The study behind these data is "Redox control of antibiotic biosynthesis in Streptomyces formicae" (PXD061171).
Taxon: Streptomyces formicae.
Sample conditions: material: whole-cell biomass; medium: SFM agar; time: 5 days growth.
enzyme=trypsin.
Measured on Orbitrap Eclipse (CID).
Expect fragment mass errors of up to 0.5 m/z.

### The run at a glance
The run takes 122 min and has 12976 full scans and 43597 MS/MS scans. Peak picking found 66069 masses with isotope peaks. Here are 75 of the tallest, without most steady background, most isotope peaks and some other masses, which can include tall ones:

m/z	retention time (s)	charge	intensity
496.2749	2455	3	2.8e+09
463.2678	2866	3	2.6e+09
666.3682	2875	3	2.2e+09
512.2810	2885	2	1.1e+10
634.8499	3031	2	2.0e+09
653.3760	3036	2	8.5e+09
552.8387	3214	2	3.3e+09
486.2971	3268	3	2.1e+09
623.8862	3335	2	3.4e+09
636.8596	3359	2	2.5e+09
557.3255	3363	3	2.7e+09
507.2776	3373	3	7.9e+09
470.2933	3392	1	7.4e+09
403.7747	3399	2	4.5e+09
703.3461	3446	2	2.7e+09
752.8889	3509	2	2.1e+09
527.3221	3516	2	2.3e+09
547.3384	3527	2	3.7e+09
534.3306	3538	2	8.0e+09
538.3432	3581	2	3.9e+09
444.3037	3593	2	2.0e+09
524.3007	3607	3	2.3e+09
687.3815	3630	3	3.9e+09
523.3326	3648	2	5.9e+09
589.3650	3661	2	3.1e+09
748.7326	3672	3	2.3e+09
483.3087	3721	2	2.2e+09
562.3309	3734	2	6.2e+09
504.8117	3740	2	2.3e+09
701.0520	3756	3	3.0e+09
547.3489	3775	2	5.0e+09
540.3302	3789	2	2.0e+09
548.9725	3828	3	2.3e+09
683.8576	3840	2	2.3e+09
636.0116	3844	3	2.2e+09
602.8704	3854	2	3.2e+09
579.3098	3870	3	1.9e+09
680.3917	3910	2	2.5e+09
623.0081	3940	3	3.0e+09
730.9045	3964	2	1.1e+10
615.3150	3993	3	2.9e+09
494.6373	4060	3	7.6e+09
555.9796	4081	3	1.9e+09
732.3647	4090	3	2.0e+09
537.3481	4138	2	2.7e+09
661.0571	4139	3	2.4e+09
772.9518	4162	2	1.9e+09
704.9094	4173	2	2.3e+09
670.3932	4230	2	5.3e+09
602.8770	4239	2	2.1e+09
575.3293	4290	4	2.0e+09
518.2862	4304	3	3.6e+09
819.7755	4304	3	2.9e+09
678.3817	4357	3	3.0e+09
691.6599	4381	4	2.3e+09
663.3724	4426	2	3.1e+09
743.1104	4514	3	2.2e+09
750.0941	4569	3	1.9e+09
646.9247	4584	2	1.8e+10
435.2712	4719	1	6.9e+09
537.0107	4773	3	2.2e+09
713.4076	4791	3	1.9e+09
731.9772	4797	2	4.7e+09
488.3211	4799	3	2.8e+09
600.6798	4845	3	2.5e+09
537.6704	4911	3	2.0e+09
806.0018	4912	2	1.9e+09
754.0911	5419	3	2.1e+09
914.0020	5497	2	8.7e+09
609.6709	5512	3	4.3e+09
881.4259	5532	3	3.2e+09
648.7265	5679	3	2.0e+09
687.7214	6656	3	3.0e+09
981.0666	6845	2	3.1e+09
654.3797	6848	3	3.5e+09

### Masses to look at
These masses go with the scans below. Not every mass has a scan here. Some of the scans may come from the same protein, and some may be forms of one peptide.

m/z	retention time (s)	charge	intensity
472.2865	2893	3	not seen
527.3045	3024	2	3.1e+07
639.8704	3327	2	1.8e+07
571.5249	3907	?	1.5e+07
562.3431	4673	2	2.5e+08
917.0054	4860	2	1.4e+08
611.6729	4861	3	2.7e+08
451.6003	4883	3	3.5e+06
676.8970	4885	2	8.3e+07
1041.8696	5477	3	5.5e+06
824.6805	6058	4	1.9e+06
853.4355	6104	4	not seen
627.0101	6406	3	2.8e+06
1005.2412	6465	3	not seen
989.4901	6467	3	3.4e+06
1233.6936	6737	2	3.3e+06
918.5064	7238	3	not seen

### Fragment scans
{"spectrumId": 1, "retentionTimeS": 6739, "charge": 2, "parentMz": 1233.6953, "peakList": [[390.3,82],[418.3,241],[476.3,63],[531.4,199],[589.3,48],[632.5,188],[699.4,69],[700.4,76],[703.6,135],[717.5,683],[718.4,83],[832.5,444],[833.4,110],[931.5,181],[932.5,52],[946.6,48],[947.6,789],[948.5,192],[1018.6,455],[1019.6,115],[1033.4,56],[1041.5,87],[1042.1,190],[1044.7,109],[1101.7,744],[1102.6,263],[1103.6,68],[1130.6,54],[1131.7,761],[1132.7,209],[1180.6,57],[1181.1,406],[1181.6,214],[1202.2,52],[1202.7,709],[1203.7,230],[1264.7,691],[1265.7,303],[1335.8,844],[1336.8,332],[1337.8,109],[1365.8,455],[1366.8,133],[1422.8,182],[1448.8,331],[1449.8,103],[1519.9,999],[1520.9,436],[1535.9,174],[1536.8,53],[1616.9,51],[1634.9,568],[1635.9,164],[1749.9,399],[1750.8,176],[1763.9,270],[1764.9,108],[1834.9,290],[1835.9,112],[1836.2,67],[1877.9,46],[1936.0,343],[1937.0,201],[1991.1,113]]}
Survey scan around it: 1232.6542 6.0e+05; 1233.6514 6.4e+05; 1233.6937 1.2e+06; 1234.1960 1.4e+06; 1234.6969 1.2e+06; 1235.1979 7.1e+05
Putative IDs:
  [TMTpro]-ILTAEDALAYGLVDQIISTR [very strong]
Source protein: ATP-dependent Clp protease proteolytic subunit (clpP, A0A291Q7T0)
What each peak is:
  390.3 a1
  418.3 b1
  476.3 y4
  531.4 b2
  589.3 y5
  632.5 b3
  699.4 y6-H2O
  700.4 y6-NH3
  703.6 b4
  717.5 y6
  718.4 y6 iso1
  832.5 y7 or b5
  931.5 y8
  932.5 y8 iso1
  947.6 b6
  948.5 b6 iso1
  1018.6 b7
  1019.6 b7 iso1
  1044.7 y9
  1101.7 y10
  1102.6 y10 iso1
  1131.7 b8
  1132.7 b8 iso1
  1202.7 b9
  1203.7 b9 iso1
  1264.7 y11
  1265.7 y11 iso1
  1335.8 y12
  1336.8 y12 iso1
  1365.8 b10
  1366.8 b10 iso1
  1422.8 b11
  1448.8 y13
  1449.8 y13 iso1
  1519.9 y14
  1520.9 y14 iso1
  1535.9 b12
  1536.8 b12 iso1
  1634.9 y15
  1635.9 y15 iso1
  1749.9 b14
  1750.8 b14 iso1
  1763.9 y16
  1764.9 y16 iso1
  1834.9 y17
  1835.9 y17 iso1
  1877.9 b15
  1936.0 y18
  1937.0 y18 iso1
  1991.1 b16

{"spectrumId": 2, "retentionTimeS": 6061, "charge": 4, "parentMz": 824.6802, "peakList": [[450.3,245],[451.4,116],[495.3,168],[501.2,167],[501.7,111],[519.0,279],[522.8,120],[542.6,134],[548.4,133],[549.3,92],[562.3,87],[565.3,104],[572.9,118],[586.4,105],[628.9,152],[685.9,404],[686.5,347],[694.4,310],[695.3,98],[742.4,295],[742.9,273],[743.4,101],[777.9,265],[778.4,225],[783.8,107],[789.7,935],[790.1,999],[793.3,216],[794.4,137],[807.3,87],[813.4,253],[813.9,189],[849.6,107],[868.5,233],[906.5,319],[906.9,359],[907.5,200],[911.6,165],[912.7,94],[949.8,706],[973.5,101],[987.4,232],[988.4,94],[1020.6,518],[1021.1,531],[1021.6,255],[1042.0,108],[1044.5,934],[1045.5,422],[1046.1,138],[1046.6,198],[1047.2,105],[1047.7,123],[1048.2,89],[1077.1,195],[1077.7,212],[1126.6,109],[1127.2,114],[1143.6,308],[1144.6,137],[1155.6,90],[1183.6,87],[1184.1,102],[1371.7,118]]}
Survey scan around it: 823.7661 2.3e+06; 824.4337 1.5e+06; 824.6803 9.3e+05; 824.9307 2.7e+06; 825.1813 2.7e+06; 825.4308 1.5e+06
Putative IDs:
  [TMTpro]-AADRPADVAAQIAAADLDLVGGHVEDAFGR [very strong]
Source protein: Thioredoxin domain-containing protein EC-YbbN (KY5_5545, A0A291QGI2)
What each peak is:
  450.3 y4
  501.2 b7^2
  522.8 y10^2
  562.3 b3
  565.3 y5
  586.4 b9^2
  628.9 y12^2
  685.9 b11^2
  694.4 y6
  695.3 y6 iso1
  742.4 b12^2
  793.3 y7
  794.4 y7 iso1
  868.5 b6-H2O or b24^3
  906.5 b16^2
  906.9 y18^2
  949.8 b26^3
  987.4 y9
  988.4 y9 iso1
  1020.6 b18^2
  1044.5 y10
  1045.5 y10 iso1
  1077.1 b19^2
  1126.6 b20^2 or y11-NH3
  1143.6 y11
  1144.6 y11 iso1
  1184.1 b22^2
  1371.7 y13

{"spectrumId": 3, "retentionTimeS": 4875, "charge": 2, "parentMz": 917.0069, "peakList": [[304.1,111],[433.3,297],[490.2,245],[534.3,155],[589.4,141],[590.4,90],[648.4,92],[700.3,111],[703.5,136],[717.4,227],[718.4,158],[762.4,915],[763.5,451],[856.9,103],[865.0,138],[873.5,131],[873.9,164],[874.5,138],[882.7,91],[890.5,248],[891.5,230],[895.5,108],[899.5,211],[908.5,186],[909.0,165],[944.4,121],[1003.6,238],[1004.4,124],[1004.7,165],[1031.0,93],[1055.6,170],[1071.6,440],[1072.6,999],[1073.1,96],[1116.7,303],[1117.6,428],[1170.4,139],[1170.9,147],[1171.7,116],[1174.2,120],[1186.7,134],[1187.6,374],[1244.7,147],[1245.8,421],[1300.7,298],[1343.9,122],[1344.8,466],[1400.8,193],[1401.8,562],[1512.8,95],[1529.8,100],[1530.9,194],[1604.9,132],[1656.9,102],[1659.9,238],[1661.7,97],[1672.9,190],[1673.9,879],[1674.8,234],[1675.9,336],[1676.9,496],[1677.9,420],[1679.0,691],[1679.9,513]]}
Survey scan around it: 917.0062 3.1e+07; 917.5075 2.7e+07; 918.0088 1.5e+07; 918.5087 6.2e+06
Putative IDs:
  [TMTpro]-QTLDQLIQVGEER [very strong]
Source protein: Thioredoxin domain-containing protein EC-YbbN (KY5_5545, A0A291QGI2)
What each peak is:
  304.1 y2
  433.3 b1 or y3
  490.2 y4
  534.3 b2
  589.4 y5
  717.4 y6
  762.4 b4
  763.5 b4 iso1
  873.5 b5-NH3
  890.5 b5
  1003.6 b6
  1071.6 y9
  1116.7 b7
  1186.7 y10
  1244.7 b8
  1343.9 b9
  1400.8 y12
  1512.8 b11-NH3
  1529.8 b11

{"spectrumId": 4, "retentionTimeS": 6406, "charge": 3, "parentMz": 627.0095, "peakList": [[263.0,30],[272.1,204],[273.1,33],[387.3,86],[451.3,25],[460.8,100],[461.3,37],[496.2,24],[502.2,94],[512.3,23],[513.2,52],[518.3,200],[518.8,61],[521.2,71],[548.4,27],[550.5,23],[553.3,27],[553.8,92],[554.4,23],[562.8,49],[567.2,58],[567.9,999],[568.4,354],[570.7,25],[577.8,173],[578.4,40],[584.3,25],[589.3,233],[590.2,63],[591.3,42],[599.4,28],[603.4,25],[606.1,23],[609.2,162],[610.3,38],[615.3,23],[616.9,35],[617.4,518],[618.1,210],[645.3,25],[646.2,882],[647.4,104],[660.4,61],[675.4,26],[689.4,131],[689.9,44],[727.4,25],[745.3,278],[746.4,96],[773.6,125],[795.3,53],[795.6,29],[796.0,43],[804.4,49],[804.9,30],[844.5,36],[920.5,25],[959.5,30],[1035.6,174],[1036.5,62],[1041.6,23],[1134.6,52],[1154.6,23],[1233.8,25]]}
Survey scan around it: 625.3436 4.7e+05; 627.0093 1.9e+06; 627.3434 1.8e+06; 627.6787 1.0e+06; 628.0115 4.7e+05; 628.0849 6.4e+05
Putative IDs:
  [TMTpro]-LLELFDVVGSDDPR [very strong]
Source protein: Thioredoxin domain-containing protein EC-YbbN (KY5_5545, A0A291QGI2)
What each peak is:
  272.1 y2
  387.3 y3
  460.8 b5^2
  502.2 y4
  518.3 b6^2
  553.8 y10^2
  567.9 b7^2
  589.3 y5
  590.2 y5 iso1
  617.4 b8^2
  646.2 y6
  647.4 y6 iso1
  660.4 b3
  689.4 b10^2
  745.3 y7
  746.4 y7 iso1
  773.6 b4
  804.4 b12^2
  844.5 y8
  920.5 b5
  959.5 y9
  1035.6 b6
  1036.5 b6 iso1
  1134.6 b7
  1233.8 b8

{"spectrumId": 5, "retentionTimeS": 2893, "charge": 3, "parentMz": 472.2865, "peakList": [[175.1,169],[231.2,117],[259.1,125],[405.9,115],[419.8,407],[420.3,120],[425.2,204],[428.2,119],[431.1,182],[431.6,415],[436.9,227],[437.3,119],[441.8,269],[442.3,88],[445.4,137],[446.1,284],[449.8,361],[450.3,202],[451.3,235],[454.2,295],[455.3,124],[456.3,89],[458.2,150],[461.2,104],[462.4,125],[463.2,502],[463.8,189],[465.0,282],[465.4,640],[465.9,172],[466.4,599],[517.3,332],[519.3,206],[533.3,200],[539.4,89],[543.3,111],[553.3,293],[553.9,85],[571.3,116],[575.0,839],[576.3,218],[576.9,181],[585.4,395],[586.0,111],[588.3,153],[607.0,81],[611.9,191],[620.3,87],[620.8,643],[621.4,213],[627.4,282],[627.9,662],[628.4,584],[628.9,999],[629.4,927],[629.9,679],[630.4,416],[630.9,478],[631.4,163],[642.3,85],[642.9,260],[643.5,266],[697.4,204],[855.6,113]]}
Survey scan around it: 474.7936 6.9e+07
Putative IDs:
  [TMTpro]-RVPGLAPSSAR [very strong]
Source protein: [NiFe] hydrogenase metallocenter assembly protein HypE (KY5_7228, A0A291QL61)
What each peak is:
  175.1 y1
  231.2 b1^2
  259.1 y5^2
  420.3 y4
  428.2 y9^2
  449.8 b6^2
  461.2 b1
  517.3 y5
  543.3 b2-NH3
  585.4 b9^2
  588.3 y6
  620.8 b10^2
  629.4 a3
  697.4 b4-NH3
  855.6 y9

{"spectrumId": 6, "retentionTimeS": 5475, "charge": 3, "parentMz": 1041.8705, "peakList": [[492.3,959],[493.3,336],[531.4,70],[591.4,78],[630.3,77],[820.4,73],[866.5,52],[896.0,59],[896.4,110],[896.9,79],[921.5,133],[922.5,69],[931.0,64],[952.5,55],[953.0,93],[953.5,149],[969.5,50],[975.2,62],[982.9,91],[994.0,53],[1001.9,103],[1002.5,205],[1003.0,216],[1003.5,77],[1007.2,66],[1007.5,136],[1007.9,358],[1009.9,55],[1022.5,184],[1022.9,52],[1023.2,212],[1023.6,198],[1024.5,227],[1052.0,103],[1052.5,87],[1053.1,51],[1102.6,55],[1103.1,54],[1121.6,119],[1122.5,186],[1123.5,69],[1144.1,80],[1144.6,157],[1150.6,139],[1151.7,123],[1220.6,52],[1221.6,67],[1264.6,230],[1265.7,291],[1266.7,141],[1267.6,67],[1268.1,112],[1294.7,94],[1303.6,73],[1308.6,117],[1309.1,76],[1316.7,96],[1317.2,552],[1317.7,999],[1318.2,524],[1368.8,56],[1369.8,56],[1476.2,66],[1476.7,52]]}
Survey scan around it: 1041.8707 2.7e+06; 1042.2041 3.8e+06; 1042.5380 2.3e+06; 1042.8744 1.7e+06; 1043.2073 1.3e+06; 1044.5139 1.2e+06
Putative IDs:
  [TMTpro]-GIEDFGGGLNPQSDVLVVTTNDVPGYR [strong]
Source protein: UPF0145 protein KY5_4443c (KY5_4443c, A0A291QCN1)
What each peak is:
  492.3 y4
  493.3 y4 iso1
  591.4 y5
  820.4 y7
  866.5 b5
  896.4 b15^2
  921.5 y8
  922.5 y8 iso1
  931.0 y17^2
  1002.5 b17^2
  1022.5 y9
  1052.0 b18^2
  1121.6 y10
  1150.6 b9
  1151.7 b9 iso1
  1220.6 y11
  1264.6 b10

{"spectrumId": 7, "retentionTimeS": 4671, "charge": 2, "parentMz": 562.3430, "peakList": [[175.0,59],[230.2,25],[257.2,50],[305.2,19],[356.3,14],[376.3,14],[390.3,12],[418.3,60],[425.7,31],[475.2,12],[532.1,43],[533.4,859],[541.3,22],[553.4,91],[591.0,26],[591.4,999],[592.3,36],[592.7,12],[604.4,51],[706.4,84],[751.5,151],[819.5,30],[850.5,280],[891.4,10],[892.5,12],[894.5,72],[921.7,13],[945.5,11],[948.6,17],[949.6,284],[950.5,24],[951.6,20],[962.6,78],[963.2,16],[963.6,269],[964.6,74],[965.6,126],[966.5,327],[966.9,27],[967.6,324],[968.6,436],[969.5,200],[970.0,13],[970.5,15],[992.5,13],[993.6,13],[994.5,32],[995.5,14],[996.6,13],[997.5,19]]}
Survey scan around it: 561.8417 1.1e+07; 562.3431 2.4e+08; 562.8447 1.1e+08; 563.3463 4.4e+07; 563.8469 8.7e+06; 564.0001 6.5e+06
Putative IDs:
  [TMTpro]-LDAFVVR [very strong]
Source protein: Orotate phosphoribosyltransferase (pyrE, A0A291QC38)
What each peak is:
  175.0 y1
  257.2 y2-NH3
  418.3 b1
  533.4 b2
  553.4 precursor-H2O^2
  591.4 y5
  592.3 y5 iso1
  604.4 b3
  706.4 y6
  751.5 b4
  850.5 b5
  949.6 b6
  950.5 b6 iso1

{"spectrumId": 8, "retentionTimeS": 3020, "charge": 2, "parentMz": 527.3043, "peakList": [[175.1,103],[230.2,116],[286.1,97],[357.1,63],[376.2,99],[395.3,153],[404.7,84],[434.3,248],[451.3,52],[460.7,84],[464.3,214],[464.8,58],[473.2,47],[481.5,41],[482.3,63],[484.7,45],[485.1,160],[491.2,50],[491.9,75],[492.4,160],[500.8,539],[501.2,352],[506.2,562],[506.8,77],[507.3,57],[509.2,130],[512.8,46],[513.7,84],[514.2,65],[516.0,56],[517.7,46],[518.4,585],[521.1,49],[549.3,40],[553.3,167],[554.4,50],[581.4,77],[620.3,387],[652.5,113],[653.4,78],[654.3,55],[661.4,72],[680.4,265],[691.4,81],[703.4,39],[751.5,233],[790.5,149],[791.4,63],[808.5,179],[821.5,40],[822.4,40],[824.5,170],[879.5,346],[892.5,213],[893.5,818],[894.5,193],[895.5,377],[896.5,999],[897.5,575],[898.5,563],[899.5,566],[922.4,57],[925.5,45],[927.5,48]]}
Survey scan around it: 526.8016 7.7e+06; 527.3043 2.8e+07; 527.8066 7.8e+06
Putative IDs:
  [TMTpro]-EFVAGAR [very strong]
Source protein: Uncharacterized protein (KY5_6033, A0A291QH70)
What each peak is:
  175.1 y1
  286.1 y3-NH3
  357.1 y4-NH3
  434.3 b1
  518.4 precursor-H2O^2
  553.3 a2
  581.4 b2
  620.3 y6
  652.5 a3
  680.4 b3
  751.5 b4
  790.5 b5-H2O
  791.4 b5-H2O iso1
  808.5 b5
  879.5 b6

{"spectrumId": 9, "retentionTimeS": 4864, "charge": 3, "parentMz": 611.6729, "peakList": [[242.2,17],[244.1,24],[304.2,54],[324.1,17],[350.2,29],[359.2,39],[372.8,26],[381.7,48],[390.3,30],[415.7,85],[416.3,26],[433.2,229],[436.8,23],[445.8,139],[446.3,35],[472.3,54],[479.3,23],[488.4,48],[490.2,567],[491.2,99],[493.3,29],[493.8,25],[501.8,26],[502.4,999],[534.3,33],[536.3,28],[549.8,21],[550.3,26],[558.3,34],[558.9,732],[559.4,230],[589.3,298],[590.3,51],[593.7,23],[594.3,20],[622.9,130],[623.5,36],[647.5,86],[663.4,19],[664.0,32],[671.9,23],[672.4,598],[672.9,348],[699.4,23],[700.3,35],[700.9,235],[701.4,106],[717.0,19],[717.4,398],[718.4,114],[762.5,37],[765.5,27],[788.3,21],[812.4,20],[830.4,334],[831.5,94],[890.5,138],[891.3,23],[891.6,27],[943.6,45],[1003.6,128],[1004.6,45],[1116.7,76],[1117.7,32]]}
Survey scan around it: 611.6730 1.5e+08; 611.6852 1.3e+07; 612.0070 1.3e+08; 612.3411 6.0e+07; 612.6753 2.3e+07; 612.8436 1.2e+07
Same neutral mass as scan 3, at another charge and at about the same time. The peaks in common include scan 3's b4, b5, b6, b7, y2, y4, y5 and y6.
Putative IDs:
  [TMTpro]-QTLDQLIQVGEER [very strong]
Source protein: Thioredoxin domain-containing protein EC-YbbN (KY5_5545, A0A291QGI2)
What each peak is:
  304.2 y2
  359.2 y6^2
  415.7 y7^2
  433.2 y3
  445.8 b5^2
  490.2 y4
  491.2 y4 iso1
  493.3 b6-H2O^2
  502.4 b6^2
  534.3 b2
  536.3 y9^2
  549.8 b7-H2O^2
  558.9 b7^2
  589.3 y5
  590.3 y5 iso1
  593.7 y10^2
  622.9 b8^2
  647.5 b3
  672.4 b9^2
  699.4 y6-H2O
  700.9 y12^2 or b10^2
  717.4 y6
  718.4 y6 iso1
  762.5 b4
  765.5 b11^2
  830.4 y7
  831.5 y7 iso1
  890.5 b5
  943.6 y8
  1003.6 b6
  1004.6 b6 iso1
  1116.7 b7
  1117.7 b7 iso1

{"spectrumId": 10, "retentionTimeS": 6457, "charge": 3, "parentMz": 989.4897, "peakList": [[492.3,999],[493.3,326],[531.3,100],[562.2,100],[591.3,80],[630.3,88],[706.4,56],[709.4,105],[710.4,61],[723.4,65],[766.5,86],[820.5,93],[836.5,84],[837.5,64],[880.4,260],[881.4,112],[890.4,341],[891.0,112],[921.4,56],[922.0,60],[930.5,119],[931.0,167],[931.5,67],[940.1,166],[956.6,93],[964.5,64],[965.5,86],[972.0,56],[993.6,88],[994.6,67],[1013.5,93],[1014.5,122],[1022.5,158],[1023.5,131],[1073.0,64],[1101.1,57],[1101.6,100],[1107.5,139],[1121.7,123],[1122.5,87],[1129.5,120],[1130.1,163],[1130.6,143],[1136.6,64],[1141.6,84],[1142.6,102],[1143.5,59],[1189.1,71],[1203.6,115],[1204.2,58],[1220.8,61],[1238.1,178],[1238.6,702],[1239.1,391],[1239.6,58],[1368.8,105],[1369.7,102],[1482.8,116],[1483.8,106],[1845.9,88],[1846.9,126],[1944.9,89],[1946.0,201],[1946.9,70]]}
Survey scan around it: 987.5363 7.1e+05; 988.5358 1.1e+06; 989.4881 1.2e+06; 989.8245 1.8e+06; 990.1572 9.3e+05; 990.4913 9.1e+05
Against scan 6, this peptide measures about 157.14 Da lighter. Shared peaks include that scan's y4, y5, y7, y8, y9, y10 and y11. Shifted by that mass: scan 6's b5 to 709.4 (b6 here), b9 to 993.6 (b10 here), b10 to 1107.5 (b11 here).
Putative IDs:
  M[Oxidation]GIEDFGGGLNPQSDVLVVTTNDVPGYR [strong]
Source protein: UPF0145 protein KY5_4443c (KY5_4443c, A0A291QCN1)
What each peak is:
  492.3 y4
  493.3 y4 iso1
  562.2 b5
  591.3 y5
  706.4 y6
  709.4 b6
  820.5 y7
  880.4 b9
  881.4 b9 iso1
  921.4 y8
  930.5 y17^2
  993.6 b10
  994.6 b10 iso1
  1014.5 b20-H2O^2
  1022.5 y9
  1073.0 y20^2
  1101.1 y21^2
  1107.5 b11
  1121.7 y10
  1122.5 y10 iso1
  1129.5 y22^2
  1220.8 y11
  1238.1 b24^2
  1845.9 b18
  1944.9 b19

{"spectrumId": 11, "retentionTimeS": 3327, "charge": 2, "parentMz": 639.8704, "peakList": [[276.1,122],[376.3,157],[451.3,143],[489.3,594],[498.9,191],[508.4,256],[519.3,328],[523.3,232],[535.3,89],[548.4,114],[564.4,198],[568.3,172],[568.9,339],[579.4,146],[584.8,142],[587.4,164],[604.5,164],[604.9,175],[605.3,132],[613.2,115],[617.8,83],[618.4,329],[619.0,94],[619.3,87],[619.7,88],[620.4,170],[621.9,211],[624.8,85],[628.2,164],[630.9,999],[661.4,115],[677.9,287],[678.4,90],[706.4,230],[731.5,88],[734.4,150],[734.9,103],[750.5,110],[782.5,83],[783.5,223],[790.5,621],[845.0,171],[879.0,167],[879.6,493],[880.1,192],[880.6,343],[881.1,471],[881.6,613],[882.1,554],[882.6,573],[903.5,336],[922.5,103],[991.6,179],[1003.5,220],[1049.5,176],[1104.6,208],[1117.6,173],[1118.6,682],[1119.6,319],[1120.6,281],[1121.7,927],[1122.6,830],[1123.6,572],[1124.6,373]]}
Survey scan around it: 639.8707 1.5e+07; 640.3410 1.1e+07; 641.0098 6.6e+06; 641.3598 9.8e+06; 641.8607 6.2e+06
Putative IDs: unknown

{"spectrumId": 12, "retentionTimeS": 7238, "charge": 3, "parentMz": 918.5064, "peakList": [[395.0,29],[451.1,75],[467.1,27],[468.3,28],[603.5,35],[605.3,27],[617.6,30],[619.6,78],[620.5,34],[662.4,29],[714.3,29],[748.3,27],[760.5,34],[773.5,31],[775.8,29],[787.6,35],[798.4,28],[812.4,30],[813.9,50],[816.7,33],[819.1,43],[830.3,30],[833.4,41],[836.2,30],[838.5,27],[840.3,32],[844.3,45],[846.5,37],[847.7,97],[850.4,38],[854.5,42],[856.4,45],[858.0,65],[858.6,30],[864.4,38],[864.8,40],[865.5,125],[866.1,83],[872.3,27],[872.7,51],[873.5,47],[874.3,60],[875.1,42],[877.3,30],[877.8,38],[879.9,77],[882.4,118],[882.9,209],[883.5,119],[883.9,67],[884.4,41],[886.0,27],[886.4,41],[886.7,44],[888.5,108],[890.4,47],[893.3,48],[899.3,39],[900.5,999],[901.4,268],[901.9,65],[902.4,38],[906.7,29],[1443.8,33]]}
Putative IDs: unidentified

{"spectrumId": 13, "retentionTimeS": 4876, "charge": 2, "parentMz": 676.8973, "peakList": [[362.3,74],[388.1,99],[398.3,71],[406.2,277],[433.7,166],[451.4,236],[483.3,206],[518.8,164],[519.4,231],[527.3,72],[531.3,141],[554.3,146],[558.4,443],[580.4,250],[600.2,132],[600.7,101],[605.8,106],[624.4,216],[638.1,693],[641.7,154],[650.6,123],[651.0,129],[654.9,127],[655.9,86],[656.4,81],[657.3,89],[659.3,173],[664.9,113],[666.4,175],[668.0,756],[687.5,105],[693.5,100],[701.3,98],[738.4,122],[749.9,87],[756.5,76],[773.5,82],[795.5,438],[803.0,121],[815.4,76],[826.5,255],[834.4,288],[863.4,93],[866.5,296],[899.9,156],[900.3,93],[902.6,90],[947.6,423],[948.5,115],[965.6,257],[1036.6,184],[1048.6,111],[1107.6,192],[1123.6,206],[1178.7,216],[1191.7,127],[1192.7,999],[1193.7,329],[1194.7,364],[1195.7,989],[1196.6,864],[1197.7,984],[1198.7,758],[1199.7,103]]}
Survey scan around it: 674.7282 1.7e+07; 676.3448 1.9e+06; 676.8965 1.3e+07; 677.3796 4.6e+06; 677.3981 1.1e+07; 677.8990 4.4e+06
Putative IDs:
  [TMTpro]-TLFEAVAAAR [very strong]
Source protein: Uncharacterized protein (KY5_6033, A0A291QH70)
What each peak is:
  388.1 y4
  406.2 b1
  519.4 b2
  558.4 y6
  666.4 b3
  668.0 precursor-H2O^2
  687.5 y7
  795.5 b4
  834.4 y8
  866.5 b5
  947.6 y9
  948.5 y9 iso1
  965.6 b6
  1036.6 b7
  1107.6 b8
  1178.7 b9

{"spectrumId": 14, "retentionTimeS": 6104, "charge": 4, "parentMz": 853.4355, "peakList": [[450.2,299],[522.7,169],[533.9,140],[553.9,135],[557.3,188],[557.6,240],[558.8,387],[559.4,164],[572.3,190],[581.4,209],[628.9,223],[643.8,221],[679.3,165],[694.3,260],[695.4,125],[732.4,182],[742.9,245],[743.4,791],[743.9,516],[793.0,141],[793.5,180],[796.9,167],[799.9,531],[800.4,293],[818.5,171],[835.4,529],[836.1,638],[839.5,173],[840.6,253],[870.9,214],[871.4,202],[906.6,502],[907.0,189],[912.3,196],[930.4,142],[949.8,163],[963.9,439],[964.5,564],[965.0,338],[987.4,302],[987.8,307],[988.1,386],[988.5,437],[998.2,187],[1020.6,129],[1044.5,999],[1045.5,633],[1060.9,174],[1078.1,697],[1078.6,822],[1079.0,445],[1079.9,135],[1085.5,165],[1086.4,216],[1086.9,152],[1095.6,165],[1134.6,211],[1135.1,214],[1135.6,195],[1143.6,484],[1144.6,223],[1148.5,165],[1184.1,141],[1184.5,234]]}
Compared with scan 2, the neutral mass is about 115.02 Da heavier. Shared peaks include scan 2's y4, y6, y7, y9, y10, y11 and y12^2. Shifted by that mass, divided by the ion's charge: scan 2's b7^2 to 558.8 (b8^2 here), b9^2 to 643.8 (b10^2 here), b12^2 to 799.9 (b13^2 here), b18^2 to 1078.1 (b19^2 here), b19^2 to 1135.1 (b20^2 here).
Putative IDs:
  [TMTpro]-DAADRPADVAAQIAAADLDLVGGHVEDAFGR [very strong]
Source protein: Thioredoxin domain-containing protein EC-YbbN (KY5_5545, A0A291QGI2)
What each peak is:
  450.2 y4
  558.8 b8^2
  572.3 y11^2
  628.9 y12^2
  643.8 b10^2
  694.3 y6
  695.4 y6 iso1
  742.9 y14^2
  793.5 y7
  799.9 b13^2
  835.4 b14^2
  836.1 y16^2
  870.9 b15^2
  930.4 y8
  964.5 b17^2
  987.4 y9
  988.1 b27^3
  1020.6 b18^2
  1044.5 y10
  1045.5 y10 iso1
  1078.1 b19^2
  1135.1 b20^2
  1143.6 y11
  1144.6 y11 iso1
  1184.1 b21^2

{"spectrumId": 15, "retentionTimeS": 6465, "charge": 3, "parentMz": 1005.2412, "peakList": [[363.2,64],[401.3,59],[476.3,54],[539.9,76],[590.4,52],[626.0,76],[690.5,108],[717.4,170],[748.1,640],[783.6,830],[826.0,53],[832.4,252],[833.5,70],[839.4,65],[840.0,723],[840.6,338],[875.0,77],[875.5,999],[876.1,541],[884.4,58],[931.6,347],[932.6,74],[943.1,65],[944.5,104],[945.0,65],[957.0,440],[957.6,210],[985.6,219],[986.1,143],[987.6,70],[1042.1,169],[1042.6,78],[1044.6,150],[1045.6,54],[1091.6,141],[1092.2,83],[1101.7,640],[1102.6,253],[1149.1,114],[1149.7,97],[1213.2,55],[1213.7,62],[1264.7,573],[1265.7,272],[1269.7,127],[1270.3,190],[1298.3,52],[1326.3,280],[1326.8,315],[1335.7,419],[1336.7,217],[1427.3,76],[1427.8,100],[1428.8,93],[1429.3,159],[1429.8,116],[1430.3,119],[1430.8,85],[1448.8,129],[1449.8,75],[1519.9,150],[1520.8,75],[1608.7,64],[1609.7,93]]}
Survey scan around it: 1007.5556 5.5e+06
Relative to scan 1, this peptide measures about 547.33 Da heavier. Recurring here: scan 1's y6, y8, y9, y10, y11, y12, y13 and y14.
Putative IDs:
  [TMTpro]-DK[TMTpro]ILTAEDALAYGLVDQIISTR [very strong]
Source protein: ATP-dependent Clp protease proteolytic subunit (clpP, A0A291Q7T0)
What each peak is:
  363.2 y3
  476.3 y4
  539.9 b4^2
  590.4 b5^2
  626.0 b6^2
  690.5 b7^2
  717.4 y6
  748.1 b8^2
  783.6 b9^2
  832.4 y7
  833.5 y7 iso1
  840.0 b10^2
  875.5 b11^2
  931.6 y8
  932.6 y8 iso1
  957.0 b12^2
  985.6 b13^2
  1042.1 b14^2
  1044.6 y9
  1045.6 y9 iso1
  1091.6 b15^2
  1101.7 y10
  1102.6 y10 iso1
  1149.1 b16^2
  1213.7 b17^2
  1264.7 y11
  1265.7 y11 iso1
  1269.7 b18^2
  1326.3 b19^2
  1335.7 y12
  1336.7 y12 iso1
  1448.8 y13
  1449.8 y13 iso1
  1519.9 y14
  1520.8 y14 iso1

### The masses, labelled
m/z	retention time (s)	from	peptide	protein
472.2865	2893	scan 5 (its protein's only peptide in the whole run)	[TMTpro]-RVPGLAPSSAR	[NiFe] hydrogenase metallocenter assembly protein HypE (A0A291QL61) (rests on one peptide)
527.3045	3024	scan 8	[TMTpro]-EFVAGAR	Uncharacterized protein (A0A291QH70)
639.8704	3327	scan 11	unknown	-
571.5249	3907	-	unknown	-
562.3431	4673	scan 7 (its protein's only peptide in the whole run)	[TMTpro]-LDAFVVR	pyrE (rests on one peptide)
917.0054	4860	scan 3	[TMTpro]-QTLDQLIQVGEER	Thioredoxin domain-containing protein EC-YbbN (A0A291QGI2)
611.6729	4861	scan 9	[TMTpro]-QTLDQLIQVGEER	Thioredoxin domain-containing protein EC-YbbN (A0A291QGI2)
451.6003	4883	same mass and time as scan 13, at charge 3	[TMTpro]-TLFEAVAAAR	Uncharacterized protein (A0A291QH70)
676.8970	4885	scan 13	[TMTpro]-TLFEAVAAAR	Uncharacterized protein (A0A291QH70)
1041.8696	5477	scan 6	[TMTpro]-GIEDFGGGLNPQSDVLVVTTNDVPGYR	UPF0145 protein KY5_4443c (A0A291QCN1)
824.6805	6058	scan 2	[TMTpro]-AADRPADVAAQIAAADLDLVGGHVEDAFGR	Thioredoxin domain-containing protein EC-YbbN (A0A291QGI2)
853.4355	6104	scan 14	[TMTpro]-DAADRPADVAAQIAAADLDLVGGHVEDAFGR	Thioredoxin domain-containing protein EC-YbbN (A0A291QGI2)
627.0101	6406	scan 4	[TMTpro]-LLELFDVVGSDDPR	Thioredoxin domain-containing protein EC-YbbN (A0A291QGI2)
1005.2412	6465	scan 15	[TMTpro]-DK[TMTpro]ILTAEDALAYGLVDQIISTR	clpP
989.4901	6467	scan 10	M[Oxidation]GIEDFGGGLNPQSDVLVVTTNDVPGYR	UPF0145 protein KY5_4443c (A0A291QCN1)
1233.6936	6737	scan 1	[TMTpro]-ILTAEDALAYGLVDQIISTR	clpP
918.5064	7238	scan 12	unknown	-

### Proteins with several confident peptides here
- Scans 1 and 15: 2 peptides of ATP-dependent Clp protease proteolytic subunit (clpP, A0A291Q7T0). These scans cover residues 205-226 of its 234 residues.
- Scans 2, 3, 4, 9 and 14: 4 peptides of Thioredoxin domain-containing protein EC-YbbN (KY5_5545, A0A291QGI2). These scans cover residues 150-162, 250-280 and 300-313 of its 326 residues.
- Scans 6 and 10: 2 peptides of UPF0145 protein KY5_4443c (KY5_4443c, A0A291QCN1). These scans cover residues 1-28 of its 123 residues.
- Scans 8 and 13: 2 peptides of Uncharacterized protein (KY5_6033, A0A291QH70). These scans cover residues 151-157 and 204-213 of its 393 residues.